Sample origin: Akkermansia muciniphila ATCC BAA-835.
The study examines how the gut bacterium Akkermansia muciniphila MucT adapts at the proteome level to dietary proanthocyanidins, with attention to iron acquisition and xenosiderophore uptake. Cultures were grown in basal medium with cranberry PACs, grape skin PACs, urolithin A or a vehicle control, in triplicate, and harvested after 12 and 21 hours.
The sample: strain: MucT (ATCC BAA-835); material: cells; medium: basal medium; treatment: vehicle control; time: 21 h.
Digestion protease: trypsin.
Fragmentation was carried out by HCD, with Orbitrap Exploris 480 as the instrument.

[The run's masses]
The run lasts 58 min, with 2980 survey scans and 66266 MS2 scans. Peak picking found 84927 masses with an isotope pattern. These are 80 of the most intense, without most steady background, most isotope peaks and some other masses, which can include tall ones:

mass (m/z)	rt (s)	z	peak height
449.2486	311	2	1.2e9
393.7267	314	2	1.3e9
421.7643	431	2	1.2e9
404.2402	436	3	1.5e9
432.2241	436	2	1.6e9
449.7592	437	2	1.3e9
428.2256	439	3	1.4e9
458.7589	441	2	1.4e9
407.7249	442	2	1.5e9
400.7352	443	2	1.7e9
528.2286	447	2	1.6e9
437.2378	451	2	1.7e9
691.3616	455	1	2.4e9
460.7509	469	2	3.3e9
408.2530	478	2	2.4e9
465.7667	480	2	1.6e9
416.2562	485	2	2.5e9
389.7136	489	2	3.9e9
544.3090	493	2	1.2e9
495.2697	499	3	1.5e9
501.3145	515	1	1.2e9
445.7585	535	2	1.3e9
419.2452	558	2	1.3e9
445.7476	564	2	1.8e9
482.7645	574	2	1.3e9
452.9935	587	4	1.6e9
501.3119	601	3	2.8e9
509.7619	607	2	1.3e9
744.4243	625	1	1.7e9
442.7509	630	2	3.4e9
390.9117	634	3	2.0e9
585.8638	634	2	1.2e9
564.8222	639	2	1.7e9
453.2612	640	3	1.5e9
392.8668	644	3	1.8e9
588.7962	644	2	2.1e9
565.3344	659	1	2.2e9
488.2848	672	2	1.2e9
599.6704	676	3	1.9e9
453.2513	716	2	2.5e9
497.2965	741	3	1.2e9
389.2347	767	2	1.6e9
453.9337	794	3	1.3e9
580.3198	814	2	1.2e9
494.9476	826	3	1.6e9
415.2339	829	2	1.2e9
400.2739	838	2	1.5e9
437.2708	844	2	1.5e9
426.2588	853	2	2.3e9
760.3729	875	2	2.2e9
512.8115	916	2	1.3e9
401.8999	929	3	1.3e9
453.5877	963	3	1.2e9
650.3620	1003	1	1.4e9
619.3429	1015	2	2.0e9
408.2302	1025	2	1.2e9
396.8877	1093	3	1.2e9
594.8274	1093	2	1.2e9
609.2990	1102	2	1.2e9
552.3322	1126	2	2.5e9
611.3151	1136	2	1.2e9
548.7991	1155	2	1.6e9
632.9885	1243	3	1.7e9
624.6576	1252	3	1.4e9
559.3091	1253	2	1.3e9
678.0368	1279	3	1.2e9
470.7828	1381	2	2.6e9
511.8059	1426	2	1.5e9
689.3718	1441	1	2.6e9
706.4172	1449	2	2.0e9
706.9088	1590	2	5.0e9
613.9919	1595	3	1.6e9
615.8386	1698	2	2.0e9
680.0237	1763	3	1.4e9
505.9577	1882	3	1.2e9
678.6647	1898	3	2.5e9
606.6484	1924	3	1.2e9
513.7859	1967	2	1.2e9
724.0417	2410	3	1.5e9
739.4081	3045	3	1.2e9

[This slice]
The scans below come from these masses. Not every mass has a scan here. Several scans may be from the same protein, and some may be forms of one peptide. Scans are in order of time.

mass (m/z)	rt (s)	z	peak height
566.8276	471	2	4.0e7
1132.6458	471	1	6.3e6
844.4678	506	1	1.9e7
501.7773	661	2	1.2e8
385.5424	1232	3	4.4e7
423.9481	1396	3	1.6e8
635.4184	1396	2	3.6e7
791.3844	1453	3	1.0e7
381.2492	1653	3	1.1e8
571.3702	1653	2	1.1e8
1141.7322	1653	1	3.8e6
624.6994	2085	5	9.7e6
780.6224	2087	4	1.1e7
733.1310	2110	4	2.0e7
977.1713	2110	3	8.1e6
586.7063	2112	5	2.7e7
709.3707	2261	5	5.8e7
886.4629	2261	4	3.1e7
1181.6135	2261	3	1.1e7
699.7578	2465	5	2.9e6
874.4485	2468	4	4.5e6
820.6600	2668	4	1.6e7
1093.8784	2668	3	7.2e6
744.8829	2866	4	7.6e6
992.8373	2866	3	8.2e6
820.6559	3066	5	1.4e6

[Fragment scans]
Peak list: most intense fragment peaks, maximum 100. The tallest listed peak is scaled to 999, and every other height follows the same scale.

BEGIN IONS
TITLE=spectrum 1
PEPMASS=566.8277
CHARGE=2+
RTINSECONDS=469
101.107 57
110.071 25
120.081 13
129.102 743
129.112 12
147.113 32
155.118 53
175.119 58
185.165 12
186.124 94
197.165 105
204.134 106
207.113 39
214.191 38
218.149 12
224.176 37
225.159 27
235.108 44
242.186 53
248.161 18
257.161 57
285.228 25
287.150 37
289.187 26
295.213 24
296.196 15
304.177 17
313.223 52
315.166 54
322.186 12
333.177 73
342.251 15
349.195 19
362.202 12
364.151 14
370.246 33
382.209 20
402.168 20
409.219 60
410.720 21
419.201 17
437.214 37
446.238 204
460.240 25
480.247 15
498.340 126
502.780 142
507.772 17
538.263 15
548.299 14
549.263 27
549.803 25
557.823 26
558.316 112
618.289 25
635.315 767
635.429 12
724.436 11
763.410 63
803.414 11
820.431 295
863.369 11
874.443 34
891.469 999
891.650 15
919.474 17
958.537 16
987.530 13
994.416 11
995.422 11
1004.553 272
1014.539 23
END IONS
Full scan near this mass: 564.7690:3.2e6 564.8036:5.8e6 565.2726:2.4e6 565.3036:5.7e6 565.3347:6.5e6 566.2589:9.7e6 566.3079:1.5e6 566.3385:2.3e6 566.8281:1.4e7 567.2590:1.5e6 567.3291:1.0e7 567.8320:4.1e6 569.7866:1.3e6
Potential peptides: {"KIAGKPEYAR": "secure, 99%"}
Peak assignments:
101.107 → a1
129.112 → R immonium
175.119 → y1
186.124 → int. GK
207.113 → int. YA-CO
214.191 → a2
224.176 → b2-H2O
225.159 → b2-NH3
235.108 → int. YA
242.186 → b2
257.161 → int. AGK
285.228 → a3
295.213 → b3-H2O
296.196 → b3-NH3
313.223 → b3
342.251 → a4
364.151 → int. EYA
370.246 → b4
382.209 → y6(2+)
409.219 → y3
410.720 → y7(2+)
446.238 → y8(2+)
498.340 → b5
502.780 → y9(2+)
538.263 → y4
557.823 → precursor-H2O(2+)
558.316 → precursor-NH3(2+)
618.289 → y5-NH3
635.315 → y5
724.436 → b7
763.410 → y6
820.431 → y7
874.443 → y8-NH3
891.469 → y8
958.537 → b9
987.530 → y9-NH3
1004.553 → y9

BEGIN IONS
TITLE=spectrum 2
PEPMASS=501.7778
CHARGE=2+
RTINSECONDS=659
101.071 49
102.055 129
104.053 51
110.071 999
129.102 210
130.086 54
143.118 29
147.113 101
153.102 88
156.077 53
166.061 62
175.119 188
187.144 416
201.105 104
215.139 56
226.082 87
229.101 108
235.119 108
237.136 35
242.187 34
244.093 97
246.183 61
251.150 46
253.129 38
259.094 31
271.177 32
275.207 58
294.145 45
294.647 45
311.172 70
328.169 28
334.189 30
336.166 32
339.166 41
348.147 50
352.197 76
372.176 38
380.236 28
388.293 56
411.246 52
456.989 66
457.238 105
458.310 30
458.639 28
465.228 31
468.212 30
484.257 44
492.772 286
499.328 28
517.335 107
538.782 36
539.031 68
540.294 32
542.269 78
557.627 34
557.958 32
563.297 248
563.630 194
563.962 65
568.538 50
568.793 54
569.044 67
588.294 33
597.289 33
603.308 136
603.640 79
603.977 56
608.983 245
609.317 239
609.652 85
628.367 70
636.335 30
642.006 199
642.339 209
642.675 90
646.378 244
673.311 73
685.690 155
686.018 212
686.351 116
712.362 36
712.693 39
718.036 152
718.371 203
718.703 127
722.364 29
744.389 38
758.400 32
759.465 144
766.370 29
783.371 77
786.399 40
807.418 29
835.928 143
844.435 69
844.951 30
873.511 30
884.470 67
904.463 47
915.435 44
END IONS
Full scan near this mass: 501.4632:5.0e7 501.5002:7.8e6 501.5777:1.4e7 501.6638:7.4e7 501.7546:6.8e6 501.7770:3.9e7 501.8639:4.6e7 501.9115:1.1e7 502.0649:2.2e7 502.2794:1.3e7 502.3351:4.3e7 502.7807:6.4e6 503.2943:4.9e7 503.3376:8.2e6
Potential peptides: {"ENIEELKK": "secure, 99%"}
Peak assignments:
102.055 → a1
129.102 → y1-H2O
130.086 → y1-NH3
147.113 → y1
226.082 → b2-H2O
244.093 → b2
275.207 → y2
339.166 → b3-H2O
380.236 → y6(2+)
388.293 → y3
468.212 → b4-H2O
492.772 → precursor-H2O(2+)
499.328 → y4-H2O
517.335 → y4
628.367 → y5-H2O
646.378 → y5
759.465 → y6
873.511 → y7
Looks chimeric with: ERQQMLEPHTPH, 3+, precursor 501.58. Ions: y1 156.077, y2 253.129, b4 542.269, y5 588.294, b5 673.311, b6 786.399, b7 915.435

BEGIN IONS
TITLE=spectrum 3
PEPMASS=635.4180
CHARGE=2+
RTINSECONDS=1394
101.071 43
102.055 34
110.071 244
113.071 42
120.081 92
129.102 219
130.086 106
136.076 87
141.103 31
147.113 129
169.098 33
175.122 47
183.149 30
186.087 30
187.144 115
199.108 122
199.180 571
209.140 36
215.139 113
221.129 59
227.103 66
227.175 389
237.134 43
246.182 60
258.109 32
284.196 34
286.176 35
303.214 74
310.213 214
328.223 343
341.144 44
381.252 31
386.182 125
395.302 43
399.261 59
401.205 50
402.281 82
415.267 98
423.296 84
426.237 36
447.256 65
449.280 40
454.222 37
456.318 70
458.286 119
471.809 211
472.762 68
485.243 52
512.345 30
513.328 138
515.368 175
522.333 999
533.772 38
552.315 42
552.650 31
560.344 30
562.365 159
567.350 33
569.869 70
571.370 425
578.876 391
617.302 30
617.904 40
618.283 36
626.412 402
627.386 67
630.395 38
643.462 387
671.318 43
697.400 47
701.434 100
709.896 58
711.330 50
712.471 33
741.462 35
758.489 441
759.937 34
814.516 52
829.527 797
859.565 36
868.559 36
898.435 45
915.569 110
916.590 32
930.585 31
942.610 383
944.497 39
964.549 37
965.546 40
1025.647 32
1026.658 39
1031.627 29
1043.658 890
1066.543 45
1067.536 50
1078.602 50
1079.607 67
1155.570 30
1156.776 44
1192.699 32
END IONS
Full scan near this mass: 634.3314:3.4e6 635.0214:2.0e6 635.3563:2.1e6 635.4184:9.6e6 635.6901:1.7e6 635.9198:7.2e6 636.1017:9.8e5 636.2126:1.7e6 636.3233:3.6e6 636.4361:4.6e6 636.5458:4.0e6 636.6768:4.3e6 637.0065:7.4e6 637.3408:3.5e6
Potential peptides: {"LLTLADKLVRK": "secure, 99%"}
Peak assignments:
129.102 → y1-H2O
130.086 → y1-NH3
147.113 → y1
187.144 → int. LT-CO
199.180 → a2
215.139 → int. LT
227.175 → b2
286.176 → int. TLA
303.214 → y2
310.213 → b3-H2O
328.223 → b3
399.261 → int. LTLA
401.205 → int. TLAD
402.281 → y3
415.267 → y7(2+)
423.296 → b4-H2O
471.809 → y8(2+)
512.345 → b5
513.328 → y9-H2O(2+)
515.368 → y4
522.333 → y9(2+)
562.365 → b10(2+)
569.869 → y10-H2O(2+)
578.876 → y10(2+)
626.412 → precursor-H2O(2+)
643.462 → y5
741.462 → y6-NH3
758.489 → y6
829.527 → y7
868.559 → b8
942.610 → y8
1025.647 → y9-H2O
1026.658 → y9-H2O isotope
1043.658 → y9
Looks chimeric with: TFHVGGTATTAFKQPIVK, 3+, precursor 635.02. Ions: y2 246.182, b3 386.182, y4 456.318, y6 712.471, y9 1031.627

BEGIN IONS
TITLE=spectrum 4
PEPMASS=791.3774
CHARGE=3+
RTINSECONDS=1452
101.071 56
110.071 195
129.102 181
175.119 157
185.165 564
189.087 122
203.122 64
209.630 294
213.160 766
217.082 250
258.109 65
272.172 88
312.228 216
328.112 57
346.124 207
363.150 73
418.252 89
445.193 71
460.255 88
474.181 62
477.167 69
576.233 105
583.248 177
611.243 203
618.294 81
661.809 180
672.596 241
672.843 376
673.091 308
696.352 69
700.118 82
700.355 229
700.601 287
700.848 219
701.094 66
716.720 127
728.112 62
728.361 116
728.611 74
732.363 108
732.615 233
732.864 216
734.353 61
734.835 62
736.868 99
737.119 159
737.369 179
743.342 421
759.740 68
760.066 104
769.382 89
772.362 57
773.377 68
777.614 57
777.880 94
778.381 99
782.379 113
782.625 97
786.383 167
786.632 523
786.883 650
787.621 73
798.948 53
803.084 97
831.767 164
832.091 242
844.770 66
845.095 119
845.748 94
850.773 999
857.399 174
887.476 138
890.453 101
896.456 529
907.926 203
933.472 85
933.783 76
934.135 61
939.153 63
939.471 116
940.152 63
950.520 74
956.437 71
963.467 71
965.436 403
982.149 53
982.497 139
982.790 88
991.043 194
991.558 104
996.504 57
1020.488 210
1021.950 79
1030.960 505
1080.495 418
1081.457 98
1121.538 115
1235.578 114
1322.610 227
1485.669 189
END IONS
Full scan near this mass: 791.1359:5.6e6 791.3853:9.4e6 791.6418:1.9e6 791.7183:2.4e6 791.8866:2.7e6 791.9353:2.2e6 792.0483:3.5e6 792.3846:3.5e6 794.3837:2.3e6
Potential peptides: {"VLVMDTEVYSNTGGQCSKSTPR": "secure, 99%"}
Peak assignments:
101.071 → Q immonium
175.119 → y1
185.165 → a2
213.160 → b2
272.172 → y2
312.228 → b3
328.112 → int. DTE-H2O
346.124 → int. DTE
445.193 → int. DTEV
460.255 → y4
477.167 → int. MDTE
618.294 → y12(2+)
661.809 → y13(2+)
734.835 → y14-NH3(2+)
743.342 → y14(2+)
778.381 → y7
857.399 → y16(2+)
907.926 → y17(2+)
956.437 → y18-H2O(2+)
963.467 → y9
965.436 → y18(2+)
1020.488 → y10
1021.950 → y19-H2O(2+)
1030.960 → y19(2+)
1080.495 → y20(2+)
1121.538 → y11
1235.578 → y12
1322.610 → y13
1485.669 → y14

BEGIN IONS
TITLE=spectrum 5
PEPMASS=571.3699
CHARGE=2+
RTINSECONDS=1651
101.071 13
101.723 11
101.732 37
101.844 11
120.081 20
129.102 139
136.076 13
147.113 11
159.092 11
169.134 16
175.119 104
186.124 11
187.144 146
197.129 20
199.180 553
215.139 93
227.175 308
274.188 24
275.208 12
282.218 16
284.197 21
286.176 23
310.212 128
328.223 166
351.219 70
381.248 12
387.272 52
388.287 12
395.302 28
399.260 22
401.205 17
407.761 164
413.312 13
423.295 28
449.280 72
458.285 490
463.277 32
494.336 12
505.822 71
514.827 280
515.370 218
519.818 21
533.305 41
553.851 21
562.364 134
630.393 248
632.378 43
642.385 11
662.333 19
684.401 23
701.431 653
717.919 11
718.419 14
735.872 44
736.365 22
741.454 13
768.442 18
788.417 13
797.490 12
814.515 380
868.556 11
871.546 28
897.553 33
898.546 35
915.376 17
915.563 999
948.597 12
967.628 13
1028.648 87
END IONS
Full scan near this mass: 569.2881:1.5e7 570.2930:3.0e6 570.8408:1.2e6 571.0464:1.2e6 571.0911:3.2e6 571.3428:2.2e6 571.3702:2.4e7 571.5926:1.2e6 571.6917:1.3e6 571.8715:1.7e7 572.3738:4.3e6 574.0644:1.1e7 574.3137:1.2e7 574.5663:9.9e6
Compared with scan 3, this peptide measures about 128.10 Da lighter. Shared peaks include that scan's b2, b3 and b8. Moved by the same mass: scan 3's y2 to 175.119 (y1 here), y3 to 274.188 (y2 here), y4 to 387.272 (y3 here), y5 to 515.370 (y4 here), y6 to 630.393 (y5 here).
Potential peptides: {"LLTLADKLVR": "secure, 99%"}
Peak assignments:
175.119 → y1
187.144 → int. LT-CO
197.129 → int. LT-H2O
199.180 → a2
215.139 → int. LT
227.175 → b2
274.188 → y2
286.176 → int. TLA
310.212 → b3-H2O
328.223 → b3
351.219 → y6(2+)
387.272 → y3
399.260 → int. LTLA
401.205 → int. TLAD
407.761 → y7(2+)
423.295 → b4-H2O
449.280 → y8-H2O(2+)
458.285 → y8(2+)
494.336 → b5-H2O
505.822 → y9-H2O(2+)
514.827 → y9(2+)
515.370 → y4
562.364 → precursor-H2O(2+)
630.393 → y5
684.401 → y6-NH3
701.431 → y6
797.490 → y7-NH3
814.515 → y7
868.556 → b8
897.553 → y8-H2O
915.563 → y8
967.628 → b9
1028.648 → y9

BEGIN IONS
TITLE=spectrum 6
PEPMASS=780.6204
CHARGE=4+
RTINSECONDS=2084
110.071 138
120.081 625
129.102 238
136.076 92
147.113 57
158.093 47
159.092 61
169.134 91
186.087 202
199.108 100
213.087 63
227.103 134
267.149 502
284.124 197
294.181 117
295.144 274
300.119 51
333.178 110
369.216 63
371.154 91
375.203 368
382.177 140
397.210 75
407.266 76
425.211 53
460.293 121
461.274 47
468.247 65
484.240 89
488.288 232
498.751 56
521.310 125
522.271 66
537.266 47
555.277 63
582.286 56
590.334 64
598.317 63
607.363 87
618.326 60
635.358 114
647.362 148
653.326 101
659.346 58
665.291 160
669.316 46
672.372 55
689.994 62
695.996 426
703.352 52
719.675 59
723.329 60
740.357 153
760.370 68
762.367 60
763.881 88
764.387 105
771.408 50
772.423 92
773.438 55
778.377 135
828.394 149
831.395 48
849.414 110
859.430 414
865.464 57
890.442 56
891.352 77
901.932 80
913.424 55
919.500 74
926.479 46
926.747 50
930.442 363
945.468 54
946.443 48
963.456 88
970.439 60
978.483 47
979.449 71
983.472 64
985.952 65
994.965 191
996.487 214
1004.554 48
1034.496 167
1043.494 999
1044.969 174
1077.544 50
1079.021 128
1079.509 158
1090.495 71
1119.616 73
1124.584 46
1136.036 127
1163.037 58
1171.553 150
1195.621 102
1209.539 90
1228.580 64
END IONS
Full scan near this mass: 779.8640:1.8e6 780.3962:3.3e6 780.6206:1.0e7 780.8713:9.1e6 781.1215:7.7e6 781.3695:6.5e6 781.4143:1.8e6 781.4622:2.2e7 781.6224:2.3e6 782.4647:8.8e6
Potential peptides: {"FFSPDALANAPEGFECLDAKHPDWKGEK": "secure, 99%"}
Peak assignments:
110.071 → H immonium
120.081 → F immonium
129.102 → y1-H2O
147.113 → y1
158.093 → int. AN-CO
159.092 → W immonium
186.087 → int. AN
199.108 → int. PE-CO
213.087 → int. PD
227.103 → int. PE
267.149 → a2
284.124 → int. PDA
295.144 → b2
300.119 → int. SPD
333.178 → y3
371.154 → int. SPDA
382.177 → b3
397.210 → int. PDAL
461.274 → y4
468.247 → int. PDALA
498.751 → y8(2+)
582.286 → int. PDALAN
598.317 → y10(2+)
647.362 → y5
665.291 → b6
695.996 → y18(3+)
719.675 → y19(3+)
760.370 → b7-H2O
762.367 → y6
763.881 → y13(2+)
764.387 → y13(2+) isotope
778.377 → b7
828.394 → y14(2+)
831.395 → b8-H2O
849.414 → b8
859.430 → y7
901.932 → y15(2+)
913.424 → y25(3+)
930.442 → y16(2+)
946.443 → b9-NH3
963.456 → b9
978.483 → y8-H2O
985.952 → y17-H2O(2+)
994.965 → y17(2+)
996.487 → y8
1034.496 → b10
1043.494 → y18(2+)
1079.021 → y19(2+)
1124.584 → y9
1136.036 → y20(2+)
1163.037 → y21-NH3(2+)
1171.553 → y21(2+)
1195.621 → y10

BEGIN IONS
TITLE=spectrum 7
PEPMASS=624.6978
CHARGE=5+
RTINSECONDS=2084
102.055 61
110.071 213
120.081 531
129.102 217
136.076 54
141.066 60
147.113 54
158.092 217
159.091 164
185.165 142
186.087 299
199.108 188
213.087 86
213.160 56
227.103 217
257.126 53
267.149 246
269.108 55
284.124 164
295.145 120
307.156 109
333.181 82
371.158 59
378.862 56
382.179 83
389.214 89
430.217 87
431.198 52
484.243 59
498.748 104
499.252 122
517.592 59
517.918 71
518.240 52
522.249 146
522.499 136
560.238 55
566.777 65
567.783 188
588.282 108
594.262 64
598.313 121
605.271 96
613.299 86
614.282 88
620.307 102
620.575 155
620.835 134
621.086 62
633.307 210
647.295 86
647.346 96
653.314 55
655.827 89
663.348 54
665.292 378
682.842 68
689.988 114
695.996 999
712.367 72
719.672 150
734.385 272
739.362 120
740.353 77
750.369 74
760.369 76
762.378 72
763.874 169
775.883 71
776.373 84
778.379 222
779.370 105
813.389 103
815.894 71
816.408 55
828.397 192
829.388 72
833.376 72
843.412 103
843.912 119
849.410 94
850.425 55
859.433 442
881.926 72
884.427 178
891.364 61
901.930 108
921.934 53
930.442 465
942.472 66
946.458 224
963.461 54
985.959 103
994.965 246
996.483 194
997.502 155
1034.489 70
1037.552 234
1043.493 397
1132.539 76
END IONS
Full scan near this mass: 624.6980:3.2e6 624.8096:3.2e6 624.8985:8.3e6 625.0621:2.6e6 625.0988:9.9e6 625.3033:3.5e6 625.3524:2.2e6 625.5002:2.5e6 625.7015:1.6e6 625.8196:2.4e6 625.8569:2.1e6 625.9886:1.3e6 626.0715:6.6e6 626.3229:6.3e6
Same neutral mass as scan 6, in a different charge state and at about the same time. Recurring here: scan 6's y13(2+), y14(2+), y15(2+), y16(2+), y17(2+), y18(2+), y18(3+) and y19(3+).
Potential peptides: {"FFSPDALANAPEGFECLDAKHPDWKGEK": "secure, 99%"}
Peak assignments:
102.055 → E immonium
110.071 → H immonium
120.081 → F immonium
129.102 → y1-H2O
147.113 → y1
158.092 → int. AN-CO
159.091 → W immonium
186.087 → int. AN
199.108 → int. PE-CO
213.087 → int. PD
227.103 → int. PE
257.126 → int. ANA
267.149 → a2
284.124 → int. PDA
295.145 → b2
333.181 → y3
371.158 → int. SPDA
382.179 → b3
430.217 → y7(2+)
498.748 → y8(2+)
499.252 → y8(2+) isotope
560.238 → int. PEGFE
594.262 → b5
598.313 → y10(2+)
621.086 → precursor-H2O(5+)
647.346 → y5
655.827 → y11(2+)
665.292 → b6
695.996 → y18(3+)
712.367 → y12(2+)
719.672 → y19(3+)
760.369 → b7-H2O
762.378 → y6
763.874 → y13(2+)
778.379 → b7
828.397 → y14(2+)
849.410 → b8
859.433 → y7
901.930 → y15(2+)
921.934 → y16-NH3(2+)
930.442 → y16(2+)
963.461 → b9
985.959 → y17-H2O(2+)
994.965 → y17(2+)
996.483 → y8
1034.489 → b10
1043.493 → y18(2+)
Looks chimeric with: TLREYAPDWVMHLAAESHVDR, 4+, precursor 624.81. Ions: y3 389.214, b5 663.348, b6 734.385, y7 813.389, y8 884.427, b8 946.458, y9 997.502, b9 1132.539

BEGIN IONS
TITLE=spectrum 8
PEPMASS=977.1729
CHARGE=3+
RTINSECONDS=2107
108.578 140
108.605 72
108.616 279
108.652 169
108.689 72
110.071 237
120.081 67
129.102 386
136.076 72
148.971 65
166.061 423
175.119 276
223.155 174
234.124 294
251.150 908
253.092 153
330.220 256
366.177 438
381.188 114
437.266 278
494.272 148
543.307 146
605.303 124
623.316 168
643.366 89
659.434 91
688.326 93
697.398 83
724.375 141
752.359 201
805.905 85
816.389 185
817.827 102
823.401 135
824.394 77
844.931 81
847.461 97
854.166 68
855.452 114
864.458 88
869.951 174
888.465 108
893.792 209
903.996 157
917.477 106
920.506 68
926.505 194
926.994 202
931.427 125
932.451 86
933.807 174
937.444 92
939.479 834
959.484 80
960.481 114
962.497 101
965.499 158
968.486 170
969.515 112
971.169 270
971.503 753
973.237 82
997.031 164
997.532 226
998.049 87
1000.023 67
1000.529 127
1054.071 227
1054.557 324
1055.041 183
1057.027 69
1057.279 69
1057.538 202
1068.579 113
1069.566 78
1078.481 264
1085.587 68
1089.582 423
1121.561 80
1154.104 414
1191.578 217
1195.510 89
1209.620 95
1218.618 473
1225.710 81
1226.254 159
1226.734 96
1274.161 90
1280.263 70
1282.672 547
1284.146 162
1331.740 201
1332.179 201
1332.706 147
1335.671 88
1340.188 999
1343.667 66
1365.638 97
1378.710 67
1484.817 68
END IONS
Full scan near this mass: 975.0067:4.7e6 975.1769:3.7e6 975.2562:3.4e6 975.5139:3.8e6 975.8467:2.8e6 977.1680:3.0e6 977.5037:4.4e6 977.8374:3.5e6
Potential peptides: {"IHDKEEANWNFFLSLPDVDRTKVR": "secure, 99%"}
Peak assignments:
110.071 → H immonium
120.081 → F immonium
175.119 → y1
223.155 → a2
251.150 → b2
253.092 → int. HD
330.220 → y5(2+)
366.177 → b3
381.188 → int. HDK
437.266 → y7(2+)
494.272 → b4
543.307 → y9(2+)
605.303 → b5-H2O
623.316 → b5
643.366 → y11(2+)
659.434 → y5
752.359 → b6
823.401 → b7
855.452 → y21(3+)
893.792 → y22(3+)
903.996 → y15(2+)
937.444 → b8
939.479 → y23(3+)
971.169 → precursor-H2O(3+)
971.503 → precursor-NH3(3+)
997.031 → y16(2+)
997.532 → y16(2+) isotope
1054.071 → y17(2+)
1068.579 → y9-NH3
1089.582 → y18(2+)
1154.104 → y19(2+)
1209.620 → y20-H2O(2+)
1218.618 → y20(2+)
1274.161 → y21-NH3(2+)
1282.672 → y21(2+)
1340.188 → y22(2+)

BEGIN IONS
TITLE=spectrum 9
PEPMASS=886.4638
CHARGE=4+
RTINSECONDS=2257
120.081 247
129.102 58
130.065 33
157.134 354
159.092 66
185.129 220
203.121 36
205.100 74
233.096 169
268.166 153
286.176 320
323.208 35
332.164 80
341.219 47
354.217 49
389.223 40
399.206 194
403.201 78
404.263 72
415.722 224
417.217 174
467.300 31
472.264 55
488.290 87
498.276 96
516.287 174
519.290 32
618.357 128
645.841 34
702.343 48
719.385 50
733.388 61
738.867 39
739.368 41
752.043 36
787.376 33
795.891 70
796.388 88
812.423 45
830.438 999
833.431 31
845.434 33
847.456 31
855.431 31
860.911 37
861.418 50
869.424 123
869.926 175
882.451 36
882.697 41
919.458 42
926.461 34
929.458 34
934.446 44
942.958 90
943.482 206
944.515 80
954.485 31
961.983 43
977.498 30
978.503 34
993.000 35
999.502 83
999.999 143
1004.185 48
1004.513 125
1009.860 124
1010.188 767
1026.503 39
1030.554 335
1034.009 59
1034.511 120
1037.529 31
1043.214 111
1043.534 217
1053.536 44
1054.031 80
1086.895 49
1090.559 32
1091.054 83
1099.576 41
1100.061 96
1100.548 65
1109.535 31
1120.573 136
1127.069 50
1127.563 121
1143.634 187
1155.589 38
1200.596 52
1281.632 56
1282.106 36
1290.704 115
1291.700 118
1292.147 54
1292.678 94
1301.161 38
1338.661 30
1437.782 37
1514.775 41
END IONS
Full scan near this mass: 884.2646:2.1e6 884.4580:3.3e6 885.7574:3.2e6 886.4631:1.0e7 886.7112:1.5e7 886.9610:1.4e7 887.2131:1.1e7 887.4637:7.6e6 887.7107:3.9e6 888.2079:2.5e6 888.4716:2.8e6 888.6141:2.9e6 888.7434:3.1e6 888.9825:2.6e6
Potential peptides: {"ALTMVPAGKIHDKEEANWNFFLSLPDVDRTK": "secure, 99%"}
Peak assignments:
120.081 → F immonium
129.102 → y1-H2O
157.134 → a2
159.092 → W immonium
185.129 → b2
205.100 → int. TM-CO
233.096 → int. TM
268.166 → b3-H2O
286.176 → b3
332.164 → int. TMV
389.223 → a4
399.206 → b4-H2O
404.263 → y3
415.722 → y7(2+)
417.217 → b4
467.300 → int. PAGKI
472.264 → y8(2+)
488.290 → a5
498.276 → b5-H2O
516.287 → b5
519.290 → y4
618.357 → y5
719.385 → y12(2+)
733.388 → y6
812.423 → y7-H2O
830.438 → y7
926.461 → y15(2+)
961.983 → y16(2+)
977.498 → y25(3+)
1009.860 → y26(3+)
1026.503 → y17(2+)
1030.554 → y9
1053.536 → b19(2+)
1054.031 → b19(2+) isotope
1127.069 → b20(2+)
1127.563 → b20(2+) isotope
1143.634 → y10
1200.596 → b21(2+)
1290.704 → y11
1291.700 → y11 isotope
1292.147 → b23-NH3(2+)
1437.782 → y12

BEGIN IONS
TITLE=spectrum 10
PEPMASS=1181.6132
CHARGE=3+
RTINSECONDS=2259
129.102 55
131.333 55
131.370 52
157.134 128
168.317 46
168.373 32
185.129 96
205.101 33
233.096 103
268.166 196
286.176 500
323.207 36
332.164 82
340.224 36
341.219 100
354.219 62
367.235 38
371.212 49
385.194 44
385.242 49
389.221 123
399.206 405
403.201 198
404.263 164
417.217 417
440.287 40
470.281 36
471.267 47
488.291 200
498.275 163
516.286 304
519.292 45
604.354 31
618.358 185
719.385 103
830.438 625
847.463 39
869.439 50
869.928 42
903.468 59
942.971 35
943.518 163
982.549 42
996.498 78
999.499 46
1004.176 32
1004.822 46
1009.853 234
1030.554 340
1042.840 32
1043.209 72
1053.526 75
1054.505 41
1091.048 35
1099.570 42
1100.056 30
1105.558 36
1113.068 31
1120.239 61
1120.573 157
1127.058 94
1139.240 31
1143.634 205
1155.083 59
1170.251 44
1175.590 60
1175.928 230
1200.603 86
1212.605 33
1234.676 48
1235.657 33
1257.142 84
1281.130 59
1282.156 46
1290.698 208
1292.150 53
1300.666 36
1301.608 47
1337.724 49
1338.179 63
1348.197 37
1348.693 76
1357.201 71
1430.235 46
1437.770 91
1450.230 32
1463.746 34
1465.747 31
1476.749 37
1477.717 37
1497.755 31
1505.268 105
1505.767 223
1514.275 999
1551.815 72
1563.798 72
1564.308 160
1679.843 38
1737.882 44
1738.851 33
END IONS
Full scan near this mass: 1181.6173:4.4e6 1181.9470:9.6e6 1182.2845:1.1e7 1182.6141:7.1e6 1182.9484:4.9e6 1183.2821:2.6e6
The same neutral mass as scan 9, at another charge and at about the same time. Shared peaks include that scan's y4, y5, y7, y9, y10, y11, y12 and y12(2+).
Potential peptides: {"ALTMVPAGKIHDKEEANWNFFLSLPDVDRTK": "secure, 99%"}
Peak assignments:
129.102 → y1-H2O
157.134 → a2
185.129 → b2
205.101 → int. TM-CO
233.096 → int. TM
268.166 → b3-H2O
286.176 → b3
332.164 → int. TMV
389.221 → a4
399.206 → b4-H2O
404.263 → y3
417.217 → b4
488.291 → a5
498.275 → b5-H2O
516.286 → b5
519.292 → y4
604.354 → int. PAGKIH
618.358 → y5
719.385 → y12(2+)
830.438 → y7
869.439 → y14(2+)
903.468 → b17(2+)
943.518 → y8
996.498 → b18(2+)
1030.554 → y9
1053.526 → b19(2+)
1091.048 → y18(2+)
1120.239 → y29(3+)
1120.573 → y29(3+) isotope
1127.058 → b20(2+)
1143.634 → y10
1155.083 → y19(2+)
1175.590 → precursor-H2O(3+)
1175.928 → precursor-NH3(3+)
1200.603 → b21(2+)
1212.605 → y20(2+)
1234.676 → b12
1257.142 → b22(2+)
1281.130 → y21(2+)
1290.698 → y11
1292.150 → b23-NH3(2+)
1300.666 → b23(2+)
1348.197 → b24-H2O(2+)
1348.693 → b24-NH3(2+)
1357.201 → b24(2+)
1430.235 → y24(2+)
1437.770 → y12
1465.747 → y25(2+)
1505.268 → y26-H2O(2+)
1505.767 → y26-NH3(2+)
1514.275 → y26(2+)
1551.815 → y13
1563.798 → y27(2+)
1564.308 → y27(2+) isotope
1679.843 → y29(2+)
1737.882 → y14

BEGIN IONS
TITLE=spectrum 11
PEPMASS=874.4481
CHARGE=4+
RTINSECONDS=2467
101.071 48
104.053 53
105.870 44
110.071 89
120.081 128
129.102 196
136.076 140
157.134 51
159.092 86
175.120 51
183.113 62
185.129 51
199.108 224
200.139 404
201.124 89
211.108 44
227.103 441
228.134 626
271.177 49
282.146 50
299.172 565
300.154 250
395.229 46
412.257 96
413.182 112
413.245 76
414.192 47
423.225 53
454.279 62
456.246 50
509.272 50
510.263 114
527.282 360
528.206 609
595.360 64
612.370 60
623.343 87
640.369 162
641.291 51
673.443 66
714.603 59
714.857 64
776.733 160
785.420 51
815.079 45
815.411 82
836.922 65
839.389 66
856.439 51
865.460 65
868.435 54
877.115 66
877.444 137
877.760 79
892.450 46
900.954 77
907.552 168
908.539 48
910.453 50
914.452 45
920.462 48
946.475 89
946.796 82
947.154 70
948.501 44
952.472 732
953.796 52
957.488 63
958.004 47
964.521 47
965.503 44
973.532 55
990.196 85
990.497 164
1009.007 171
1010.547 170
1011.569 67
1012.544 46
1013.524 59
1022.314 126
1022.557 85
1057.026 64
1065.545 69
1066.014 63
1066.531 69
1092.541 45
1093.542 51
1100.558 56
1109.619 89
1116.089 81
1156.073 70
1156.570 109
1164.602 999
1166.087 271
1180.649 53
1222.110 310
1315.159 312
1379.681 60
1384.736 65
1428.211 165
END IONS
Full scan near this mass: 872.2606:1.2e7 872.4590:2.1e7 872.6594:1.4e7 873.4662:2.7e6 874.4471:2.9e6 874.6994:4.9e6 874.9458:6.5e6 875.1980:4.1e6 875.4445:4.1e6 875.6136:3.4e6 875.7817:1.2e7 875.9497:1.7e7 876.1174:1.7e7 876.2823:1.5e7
Potential peptides: {"NLALDLPEWDPTLCIQCGKCTAVCPHAVIRSK": "probable, 90%"}
Peak assignments:
101.071 → Q immonium
110.071 → H immonium
129.102 → y1-H2O
157.134 → int. LA-CO
159.092 → W immonium
185.129 → int. LA
199.108 → int. PT
200.139 → a2
211.108 → b2-NH3
227.103 → int. PE
228.134 → b2
271.177 → a3
282.146 → b3-NH3
299.172 → b3
300.154 → int. ALD
395.229 → b4-NH3
412.257 → b4
413.182 → int. PEW
454.279 → y8(2+)
509.272 → b5-H2O
510.263 → b5-NH3
527.282 → b5
612.370 → a6
623.343 → b6-NH3
640.369 → b6
673.443 → y6
776.733 → y22(3+)
785.420 → y15(2+)
815.079 → y23(3+)
815.411 → y23(3+) isotope
836.922 → y16(2+)
877.115 → y24(3+)
877.444 → y24(3+) isotope
892.450 → y17-NH3(2+)
900.954 → y17(2+)
907.552 → y8
948.501 → y18-H2O(2+)
952.472 → y26(3+)
957.488 → y18(2+)
1009.007 → y19(2+)
1010.547 → y9
1057.026 → y20-NH3(2+)
1065.545 → y20(2+)
1109.619 → y10
1116.089 → y21(2+)
1156.073 → y22-NH3(2+)
1156.570 → y22-NH3(2+) isotope
1164.602 → y22(2+)
1180.649 → y11
1222.110 → y23(2+)
1315.159 → y24(2+)
1379.681 → y25(2+)
1384.736 → y13
1428.211 → y26(2+)

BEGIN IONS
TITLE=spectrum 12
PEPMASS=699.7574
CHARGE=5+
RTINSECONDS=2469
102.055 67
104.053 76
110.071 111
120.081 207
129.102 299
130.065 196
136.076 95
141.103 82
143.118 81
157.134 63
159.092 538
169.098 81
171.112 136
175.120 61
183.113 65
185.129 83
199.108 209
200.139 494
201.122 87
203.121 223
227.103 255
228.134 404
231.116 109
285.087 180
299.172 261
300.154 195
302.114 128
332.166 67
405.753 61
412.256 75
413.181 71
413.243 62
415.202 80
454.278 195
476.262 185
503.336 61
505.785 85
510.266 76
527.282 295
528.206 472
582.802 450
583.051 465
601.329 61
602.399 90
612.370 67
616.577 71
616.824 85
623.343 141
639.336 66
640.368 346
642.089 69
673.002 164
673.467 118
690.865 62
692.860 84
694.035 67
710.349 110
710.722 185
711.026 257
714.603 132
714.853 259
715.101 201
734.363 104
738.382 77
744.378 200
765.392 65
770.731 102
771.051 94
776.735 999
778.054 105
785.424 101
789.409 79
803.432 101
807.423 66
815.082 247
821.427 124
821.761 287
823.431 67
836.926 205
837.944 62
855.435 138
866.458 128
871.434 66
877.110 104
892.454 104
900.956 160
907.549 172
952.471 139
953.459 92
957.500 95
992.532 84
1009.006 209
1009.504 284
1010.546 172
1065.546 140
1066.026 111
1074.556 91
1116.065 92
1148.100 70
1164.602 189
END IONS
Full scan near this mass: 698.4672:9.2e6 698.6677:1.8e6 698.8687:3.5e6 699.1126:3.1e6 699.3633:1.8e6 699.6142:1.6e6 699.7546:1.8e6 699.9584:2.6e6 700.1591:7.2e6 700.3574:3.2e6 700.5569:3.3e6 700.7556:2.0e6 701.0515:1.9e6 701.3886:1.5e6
Same neutral mass as scan 11, at another charge and at about the same time. Shared peaks include scan 11's y19(2+), y20(2+), y21(2+), y22(2+), y22(3+), y23(3+), y24(3+) and y26(3+).
Potential peptides: {"NLALDLPEWDPTLCIQCGKCTAVCPHAVIRSK": "secure, 99%"}
Peak assignments:
102.055 → E immonium
110.071 → H immonium
129.102 → y1-H2O
143.118 → int. AV-CO
157.134 → int. LA-CO
159.092 → W immonium
171.112 → int. AV
185.129 → int. LA
199.108 → int. PT
200.139 → a2
227.103 → int. PE
228.134 → b2
299.172 → b3
300.154 → int. ALD
302.114 → int. WD
405.753 → y7(2+)
412.256 → b4
413.181 → int. PEW
413.243 → int. LALD
415.202 → int. PTLC
454.278 → y8(2+)
503.336 → y4
505.785 → y9(2+)
510.266 → b5-NH3
527.282 → b5
528.206 → int. PEWD
602.399 → y5
612.370 → a6
623.343 → b6-NH3
640.368 → b6
673.002 → y19(3+)
692.860 → y13(2+)
744.378 → y21(3+)
776.735 → y22(3+)
785.424 → y15(2+)
815.082 → y23(3+)
836.926 → y16(2+)
866.458 → b8
877.110 → y24(3+)
892.454 → y17-NH3(2+)
900.956 → y17(2+)
907.549 → y8
952.471 → y26(3+)
957.500 → y18(2+)
992.532 → y9-H2O
1009.006 → y19(2+)
1009.504 → y19(2+) isotope
1010.546 → y9
1065.546 → y20(2+)
1116.065 → y21(2+)
1164.602 → y22(2+)

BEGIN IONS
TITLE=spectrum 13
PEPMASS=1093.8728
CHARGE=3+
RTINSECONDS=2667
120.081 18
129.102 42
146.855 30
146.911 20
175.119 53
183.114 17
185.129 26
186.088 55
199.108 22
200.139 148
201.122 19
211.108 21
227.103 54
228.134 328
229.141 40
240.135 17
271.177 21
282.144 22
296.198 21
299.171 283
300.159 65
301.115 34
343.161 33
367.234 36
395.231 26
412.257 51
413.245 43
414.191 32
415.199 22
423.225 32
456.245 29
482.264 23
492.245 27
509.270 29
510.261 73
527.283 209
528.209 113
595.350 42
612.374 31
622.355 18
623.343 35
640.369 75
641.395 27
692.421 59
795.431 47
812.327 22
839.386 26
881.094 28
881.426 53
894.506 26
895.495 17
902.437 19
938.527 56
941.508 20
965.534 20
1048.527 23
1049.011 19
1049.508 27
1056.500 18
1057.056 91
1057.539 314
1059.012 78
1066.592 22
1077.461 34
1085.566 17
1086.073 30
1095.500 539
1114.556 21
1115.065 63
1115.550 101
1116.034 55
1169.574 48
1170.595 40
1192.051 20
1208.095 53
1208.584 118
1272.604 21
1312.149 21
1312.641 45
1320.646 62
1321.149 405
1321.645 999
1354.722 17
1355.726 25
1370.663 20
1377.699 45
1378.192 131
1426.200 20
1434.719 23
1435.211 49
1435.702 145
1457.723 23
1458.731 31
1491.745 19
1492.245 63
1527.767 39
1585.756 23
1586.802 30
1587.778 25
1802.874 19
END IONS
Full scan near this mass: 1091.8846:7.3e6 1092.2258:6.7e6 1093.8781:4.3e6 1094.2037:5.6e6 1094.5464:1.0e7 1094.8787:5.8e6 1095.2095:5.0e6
Compared with scan 12, the neutral mass is about 215.15 Da lighter. Recurring here: scan 12's b2, b3, b4, b5 and b6.
Potential peptides: {"NLALDLPEWDPTLCIQCGKCTAVCPHAVIR": "probable, 90%"}
Peak assignments:
175.119 → y1
200.139 → a2
211.108 → b2-NH3
228.134 → b2
271.177 → a3
282.144 → b3-NH3
299.171 → b3
300.159 → int. ALD
395.231 → b4-NH3
412.257 → b4
415.199 → int. PTLC
509.270 → b5-H2O
510.261 → b5-NH3
527.283 → b5
528.209 → int. PEWD
612.374 → a6
622.355 → b6-H2O
623.343 → b6-NH3
640.369 → b6
692.421 → y6
795.431 → y7
894.506 → y8
965.534 → y9
1048.527 → y20-NH3(2+)
1066.592 → y10
1114.556 → y21(2+)
1320.646 → y24(2+)
1354.722 → y13
1355.726 → y13 isotope
1457.723 → y14
1458.731 → y14 isotope
1585.756 → y15

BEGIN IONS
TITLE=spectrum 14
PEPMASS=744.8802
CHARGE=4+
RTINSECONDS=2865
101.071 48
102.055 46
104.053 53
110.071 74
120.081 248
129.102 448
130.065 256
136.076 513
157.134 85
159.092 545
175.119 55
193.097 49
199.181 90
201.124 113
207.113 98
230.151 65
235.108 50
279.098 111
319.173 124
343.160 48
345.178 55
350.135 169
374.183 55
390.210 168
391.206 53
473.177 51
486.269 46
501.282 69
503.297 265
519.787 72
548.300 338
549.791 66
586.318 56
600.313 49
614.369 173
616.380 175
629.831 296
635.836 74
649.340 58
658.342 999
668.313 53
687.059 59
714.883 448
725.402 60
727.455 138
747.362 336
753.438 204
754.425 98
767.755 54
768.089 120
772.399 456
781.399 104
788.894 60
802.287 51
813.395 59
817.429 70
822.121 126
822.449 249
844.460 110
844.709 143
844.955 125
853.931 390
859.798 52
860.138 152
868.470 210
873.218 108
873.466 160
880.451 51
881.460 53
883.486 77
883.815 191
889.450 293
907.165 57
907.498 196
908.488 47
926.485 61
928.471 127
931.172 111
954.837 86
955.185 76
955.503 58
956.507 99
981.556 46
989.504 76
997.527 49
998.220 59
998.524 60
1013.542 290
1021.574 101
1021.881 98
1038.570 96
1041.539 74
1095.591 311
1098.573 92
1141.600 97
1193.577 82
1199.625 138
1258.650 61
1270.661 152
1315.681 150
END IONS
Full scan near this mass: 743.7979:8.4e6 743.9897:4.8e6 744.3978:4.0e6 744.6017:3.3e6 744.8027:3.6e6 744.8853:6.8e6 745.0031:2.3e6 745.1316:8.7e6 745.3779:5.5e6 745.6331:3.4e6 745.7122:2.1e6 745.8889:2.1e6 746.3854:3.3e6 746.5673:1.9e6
Potential peptides: {"KSVWILGGDGWAYDIGYGGLDHILASGR": "secure, 99%"}
Peak assignments:
110.071 → H immonium
136.076 → Y immonium
159.092 → W immonium
175.119 → y1
207.113 → int. AY-CO
235.108 → int. AY
279.098 → int. YD
319.173 → y3
343.160 → int. LGGD
350.135 → int. AYD
390.210 → y4
486.269 → y5-NH3
501.282 → b4
503.297 → y5
519.787 → y10(2+)
548.300 → y11(2+)
600.313 → b11(2+)
614.369 → b5
616.380 → y6
629.831 → y12(2+)
635.836 → b12(2+)
649.340 → y13-H2O(2+)
658.342 → y13(2+)
714.883 → y14(2+)
727.455 → b6
753.438 → y7
772.399 → y15(2+)
853.931 → y16(2+)
868.470 → y8
880.451 → y17-H2O(2+)
889.450 → y17(2+)
981.556 → y9
1013.542 → b10
1038.570 → y10
1095.591 → y11
1199.625 → b11
1258.650 → y12
1270.661 → b12
1315.681 → y13

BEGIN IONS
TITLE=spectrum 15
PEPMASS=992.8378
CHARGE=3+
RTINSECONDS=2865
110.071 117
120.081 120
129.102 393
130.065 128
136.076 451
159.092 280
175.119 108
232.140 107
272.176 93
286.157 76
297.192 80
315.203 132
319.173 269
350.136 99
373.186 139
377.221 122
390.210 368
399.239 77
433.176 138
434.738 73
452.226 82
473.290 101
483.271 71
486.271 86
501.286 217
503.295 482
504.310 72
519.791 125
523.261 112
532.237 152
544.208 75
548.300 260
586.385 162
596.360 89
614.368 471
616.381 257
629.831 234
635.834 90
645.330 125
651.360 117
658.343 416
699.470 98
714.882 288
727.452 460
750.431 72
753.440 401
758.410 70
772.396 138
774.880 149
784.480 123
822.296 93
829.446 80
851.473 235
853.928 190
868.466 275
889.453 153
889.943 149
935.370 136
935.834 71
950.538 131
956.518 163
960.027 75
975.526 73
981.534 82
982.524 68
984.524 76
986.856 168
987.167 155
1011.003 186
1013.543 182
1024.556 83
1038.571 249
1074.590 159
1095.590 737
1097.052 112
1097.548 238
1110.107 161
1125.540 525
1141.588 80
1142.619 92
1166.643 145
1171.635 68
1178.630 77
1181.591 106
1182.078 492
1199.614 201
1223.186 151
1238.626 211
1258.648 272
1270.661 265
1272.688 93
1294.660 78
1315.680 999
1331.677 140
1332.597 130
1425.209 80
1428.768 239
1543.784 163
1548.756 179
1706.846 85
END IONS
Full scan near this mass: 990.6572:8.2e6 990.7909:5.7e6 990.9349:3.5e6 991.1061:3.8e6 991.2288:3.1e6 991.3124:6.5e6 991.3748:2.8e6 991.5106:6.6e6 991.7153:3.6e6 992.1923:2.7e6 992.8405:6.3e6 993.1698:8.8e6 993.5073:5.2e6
The same neutral mass as scan 14, in a different charge state and at about the same time. Recurring here: that scan's y12, y12(2+), y13, y13(2+), y14(2+), y15(2+), y16(2+) and y17(2+).
Potential peptides: {"KSVWILGGDGWAYDIGYGGLDHILASGR": "secure, 99%"}
Peak assignments:
110.071 → H immonium
136.076 → Y immonium
159.092 → W immonium
175.119 → y1
232.140 → y2
286.157 → int. VW
297.192 → b3-H2O
315.203 → b3
319.173 → y3
350.136 → int. AYD
373.186 → y4-NH3
377.221 → y7(2+)
390.210 → y4
399.239 → int. VWI
434.738 → y8(2+)
473.290 → a4
483.271 → b4-H2O
486.271 → y5-NH3
501.286 → b4
503.295 → y5
519.791 → y10(2+)
548.300 → y11(2+)
596.360 → b5-H2O
614.368 → b5
616.381 → y6
629.831 → y12(2+)
635.834 → b12(2+)
658.343 → y13(2+)
714.882 → y14(2+)
727.452 → b6
753.440 → y7
772.396 → y15(2+)
774.880 → b14(2+)
784.480 → b7
853.928 → y16(2+)
868.466 → y8
889.453 → y17(2+)
956.518 → b9
981.534 → y9
987.167 → precursor-NH3(3+)
1011.003 → y19(2+)
1013.543 → b10
1038.571 → y10
1095.590 → y11
1125.540 → y22(2+)
1171.635 → a11
1182.078 → y23(2+)
1199.614 → b11
1238.626 → y24(2+)
1258.648 → y12
1270.661 → b12
1315.680 → y13
1331.677 → y25(2+)
1428.768 → y14
1543.784 → y15
1548.756 → b14
1706.846 → y16
Looks chimeric with: ATMEVILATKIEGLGAEADLVTVKAGYGR, 3+, precursor 992.87. Ions: b4 433.176, y4 452.226, y5 523.261, b6 645.330, y6 651.360, y7 750.431, b7 758.410, b8 829.446, y8 851.473, y9 950.538

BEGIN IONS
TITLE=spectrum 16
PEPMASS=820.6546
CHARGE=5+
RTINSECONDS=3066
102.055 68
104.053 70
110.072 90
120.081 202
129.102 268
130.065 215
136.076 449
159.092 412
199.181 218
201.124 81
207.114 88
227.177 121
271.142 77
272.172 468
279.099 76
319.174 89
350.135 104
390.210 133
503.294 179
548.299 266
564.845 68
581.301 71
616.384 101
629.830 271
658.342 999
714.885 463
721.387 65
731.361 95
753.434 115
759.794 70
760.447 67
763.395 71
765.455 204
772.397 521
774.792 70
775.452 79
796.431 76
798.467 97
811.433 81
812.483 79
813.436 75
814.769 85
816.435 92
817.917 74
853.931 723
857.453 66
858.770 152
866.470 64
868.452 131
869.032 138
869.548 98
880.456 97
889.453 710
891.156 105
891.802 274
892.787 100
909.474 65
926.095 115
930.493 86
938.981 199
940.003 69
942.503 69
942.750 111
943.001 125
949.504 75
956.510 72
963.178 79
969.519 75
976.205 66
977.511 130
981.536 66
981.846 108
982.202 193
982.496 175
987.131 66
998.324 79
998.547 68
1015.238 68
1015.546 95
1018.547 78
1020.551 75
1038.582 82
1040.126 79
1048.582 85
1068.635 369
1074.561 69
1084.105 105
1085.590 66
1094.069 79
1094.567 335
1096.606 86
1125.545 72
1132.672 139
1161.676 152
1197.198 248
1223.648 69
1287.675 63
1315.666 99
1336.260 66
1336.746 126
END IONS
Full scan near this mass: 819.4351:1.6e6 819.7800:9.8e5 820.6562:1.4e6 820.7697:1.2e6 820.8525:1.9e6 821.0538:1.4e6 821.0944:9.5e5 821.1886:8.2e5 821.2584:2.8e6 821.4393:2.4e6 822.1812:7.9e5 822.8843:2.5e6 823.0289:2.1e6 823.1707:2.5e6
Relative to scan 14, the neutral mass is about 1122.74 Da heavier. The peaks in common include that scan's y11(2+), y12(2+), y13, y13(2+), y14(2+), y15(2+), y16(2+) and y17(2+). Shifted by that mass, divided by the ion's charge: scan 14's b11(2+) to 1161.676 (b21(2+) here), b12(2+) to 1197.198 (b22(2+) here).
Potential peptides: {"LLTLADKLVRKSVWILGGDGWAYDIGYGGLDHILASGR": "probable, 90%"}
Peak assignments:
110.072 → H immonium
136.076 → Y immonium
159.092 → W immonium
199.181 → a2
227.177 → b2
279.099 → int. YD
319.174 → y3
350.135 → int. AYD
390.210 → y4
503.294 → y5
548.299 → y11(2+)
616.384 → y6
629.830 → y12(2+)
658.342 → y13(2+)
714.885 → y14(2+)
753.434 → y7
763.395 → y15-H2O(2+)
772.397 → y15(2+)
774.792 → b21(3+)
798.467 → b22(3+)
853.931 → y16(2+)
868.452 → y8
869.032 → b15(2+)
880.456 → y17-H2O(2+)
889.453 → y17(2+)
891.156 → b24(3+)
981.536 → y9
982.496 → y18(2+)
1020.551 → y10-H2O
1038.582 → y10
1040.126 → b19(2+)
1068.635 → b20(2+)
1125.545 → y22(2+)
1161.676 → b21(2+)
1197.198 → b22(2+)
1315.666 → y13
1336.260 → b24(2+)

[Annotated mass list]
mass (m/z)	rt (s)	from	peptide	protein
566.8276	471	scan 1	KIAGKPEYAR	Pyruvate flavodoxin/ferredoxin oxidoreductase domain protein (B2UQ98)
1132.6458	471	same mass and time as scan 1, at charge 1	KIAGKPEYAR	Pyruvate flavodoxin/ferredoxin oxidoreductase domain protein (B2UQ98)
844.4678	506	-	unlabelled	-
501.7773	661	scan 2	ENIEELKK	Pyruvate flavodoxin/ferredoxin oxidoreductase domain protein (B2UQ98)
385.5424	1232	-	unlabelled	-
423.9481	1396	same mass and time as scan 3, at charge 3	LLTLADKLVRK	Pyruvate flavodoxin/ferredoxin oxidoreductase domain protein (B2UQ98)
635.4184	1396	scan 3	LLTLADKLVRK	Pyruvate flavodoxin/ferredoxin oxidoreductase domain protein (B2UQ98)
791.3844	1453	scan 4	VLVMDTEVYSNTGGQCSKSTPR	Pyruvate flavodoxin/ferredoxin oxidoreductase domain protein (B2UQ98)
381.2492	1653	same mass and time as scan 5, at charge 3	LLTLADKLVR	Pyruvate flavodoxin/ferredoxin oxidoreductase domain protein (B2UQ98)
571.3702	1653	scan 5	LLTLADKLVR	Pyruvate flavodoxin/ferredoxin oxidoreductase domain protein (B2UQ98)
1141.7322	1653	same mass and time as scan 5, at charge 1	LLTLADKLVR	Pyruvate flavodoxin/ferredoxin oxidoreductase domain protein (B2UQ98)
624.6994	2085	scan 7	FFSPDALANAPEGFECLDAKHPDWKGEK	Pyruvate flavodoxin/ferredoxin oxidoreductase domain protein (B2UQ98)
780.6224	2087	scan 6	FFSPDALANAPEGFECLDAKHPDWKGEK	Pyruvate flavodoxin/ferredoxin oxidoreductase domain protein (B2UQ98)
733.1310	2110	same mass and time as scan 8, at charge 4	IHDKEEANWNFFLSLPDVDRTKVR	Pyruvate flavodoxin/ferredoxin oxidoreductase domain protein (B2UQ98)
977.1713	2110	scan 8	IHDKEEANWNFFLSLPDVDRTKVR	Pyruvate flavodoxin/ferredoxin oxidoreductase domain protein (B2UQ98)
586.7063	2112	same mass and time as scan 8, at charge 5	IHDKEEANWNFFLSLPDVDRTKVR	Pyruvate flavodoxin/ferredoxin oxidoreductase domain protein (B2UQ98)
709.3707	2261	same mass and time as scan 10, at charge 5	ALTMVPAGKIHDKEEANWNFFLSLPDVDRTK	Pyruvate flavodoxin/ferredoxin oxidoreductase domain protein (B2UQ98)
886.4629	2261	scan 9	ALTMVPAGKIHDKEEANWNFFLSLPDVDRTK	Pyruvate flavodoxin/ferredoxin oxidoreductase domain protein (B2UQ98)
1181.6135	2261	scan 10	ALTMVPAGKIHDKEEANWNFFLSLPDVDRTK	Pyruvate flavodoxin/ferredoxin oxidoreductase domain protein (B2UQ98)
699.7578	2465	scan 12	NLALDLPEWDPTLCIQCGKCTAVCPHAVIRSK	Pyruvate flavodoxin/ferredoxin oxidoreductase domain protein (B2UQ98)
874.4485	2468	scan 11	NLALDLPEWDPTLCIQCGKCTAVCPHAVIRSK	Pyruvate flavodoxin/ferredoxin oxidoreductase domain protein (B2UQ98)
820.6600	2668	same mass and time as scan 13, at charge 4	NLALDLPEWDPTLCIQCGKCTAVCPHAVIR	Pyruvate flavodoxin/ferredoxin oxidoreductase domain protein (B2UQ98)
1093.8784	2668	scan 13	NLALDLPEWDPTLCIQCGKCTAVCPHAVIR	Pyruvate flavodoxin/ferredoxin oxidoreductase domain protein (B2UQ98)
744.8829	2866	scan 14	KSVWILGGDGWAYDIGYGGLDHILASGR	Pyruvate flavodoxin/ferredoxin oxidoreductase domain protein (B2UQ98)
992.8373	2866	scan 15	KSVWILGGDGWAYDIGYGGLDHILASGR	Pyruvate flavodoxin/ferredoxin oxidoreductase domain protein (B2UQ98)
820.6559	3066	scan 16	LLTLADKLVRKSVWILGGDGWAYDIGYGGLDHILASGR	Pyruvate flavodoxin/ferredoxin oxidoreductase domain protein (B2UQ98)

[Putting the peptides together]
- Scans 1, 2, 3, 4, 5, 6, 7, 8, 9, 10, 11, 12, 13, 14, 15 and 16: 12 peptides of Pyruvate flavodoxin/ferredoxin oxidoreductase domain protein (Amuc_0799, B2UQ98). These scans cover residues 689-748, 780-812, 945-1000 and 1004-1025 of its 1192 residues.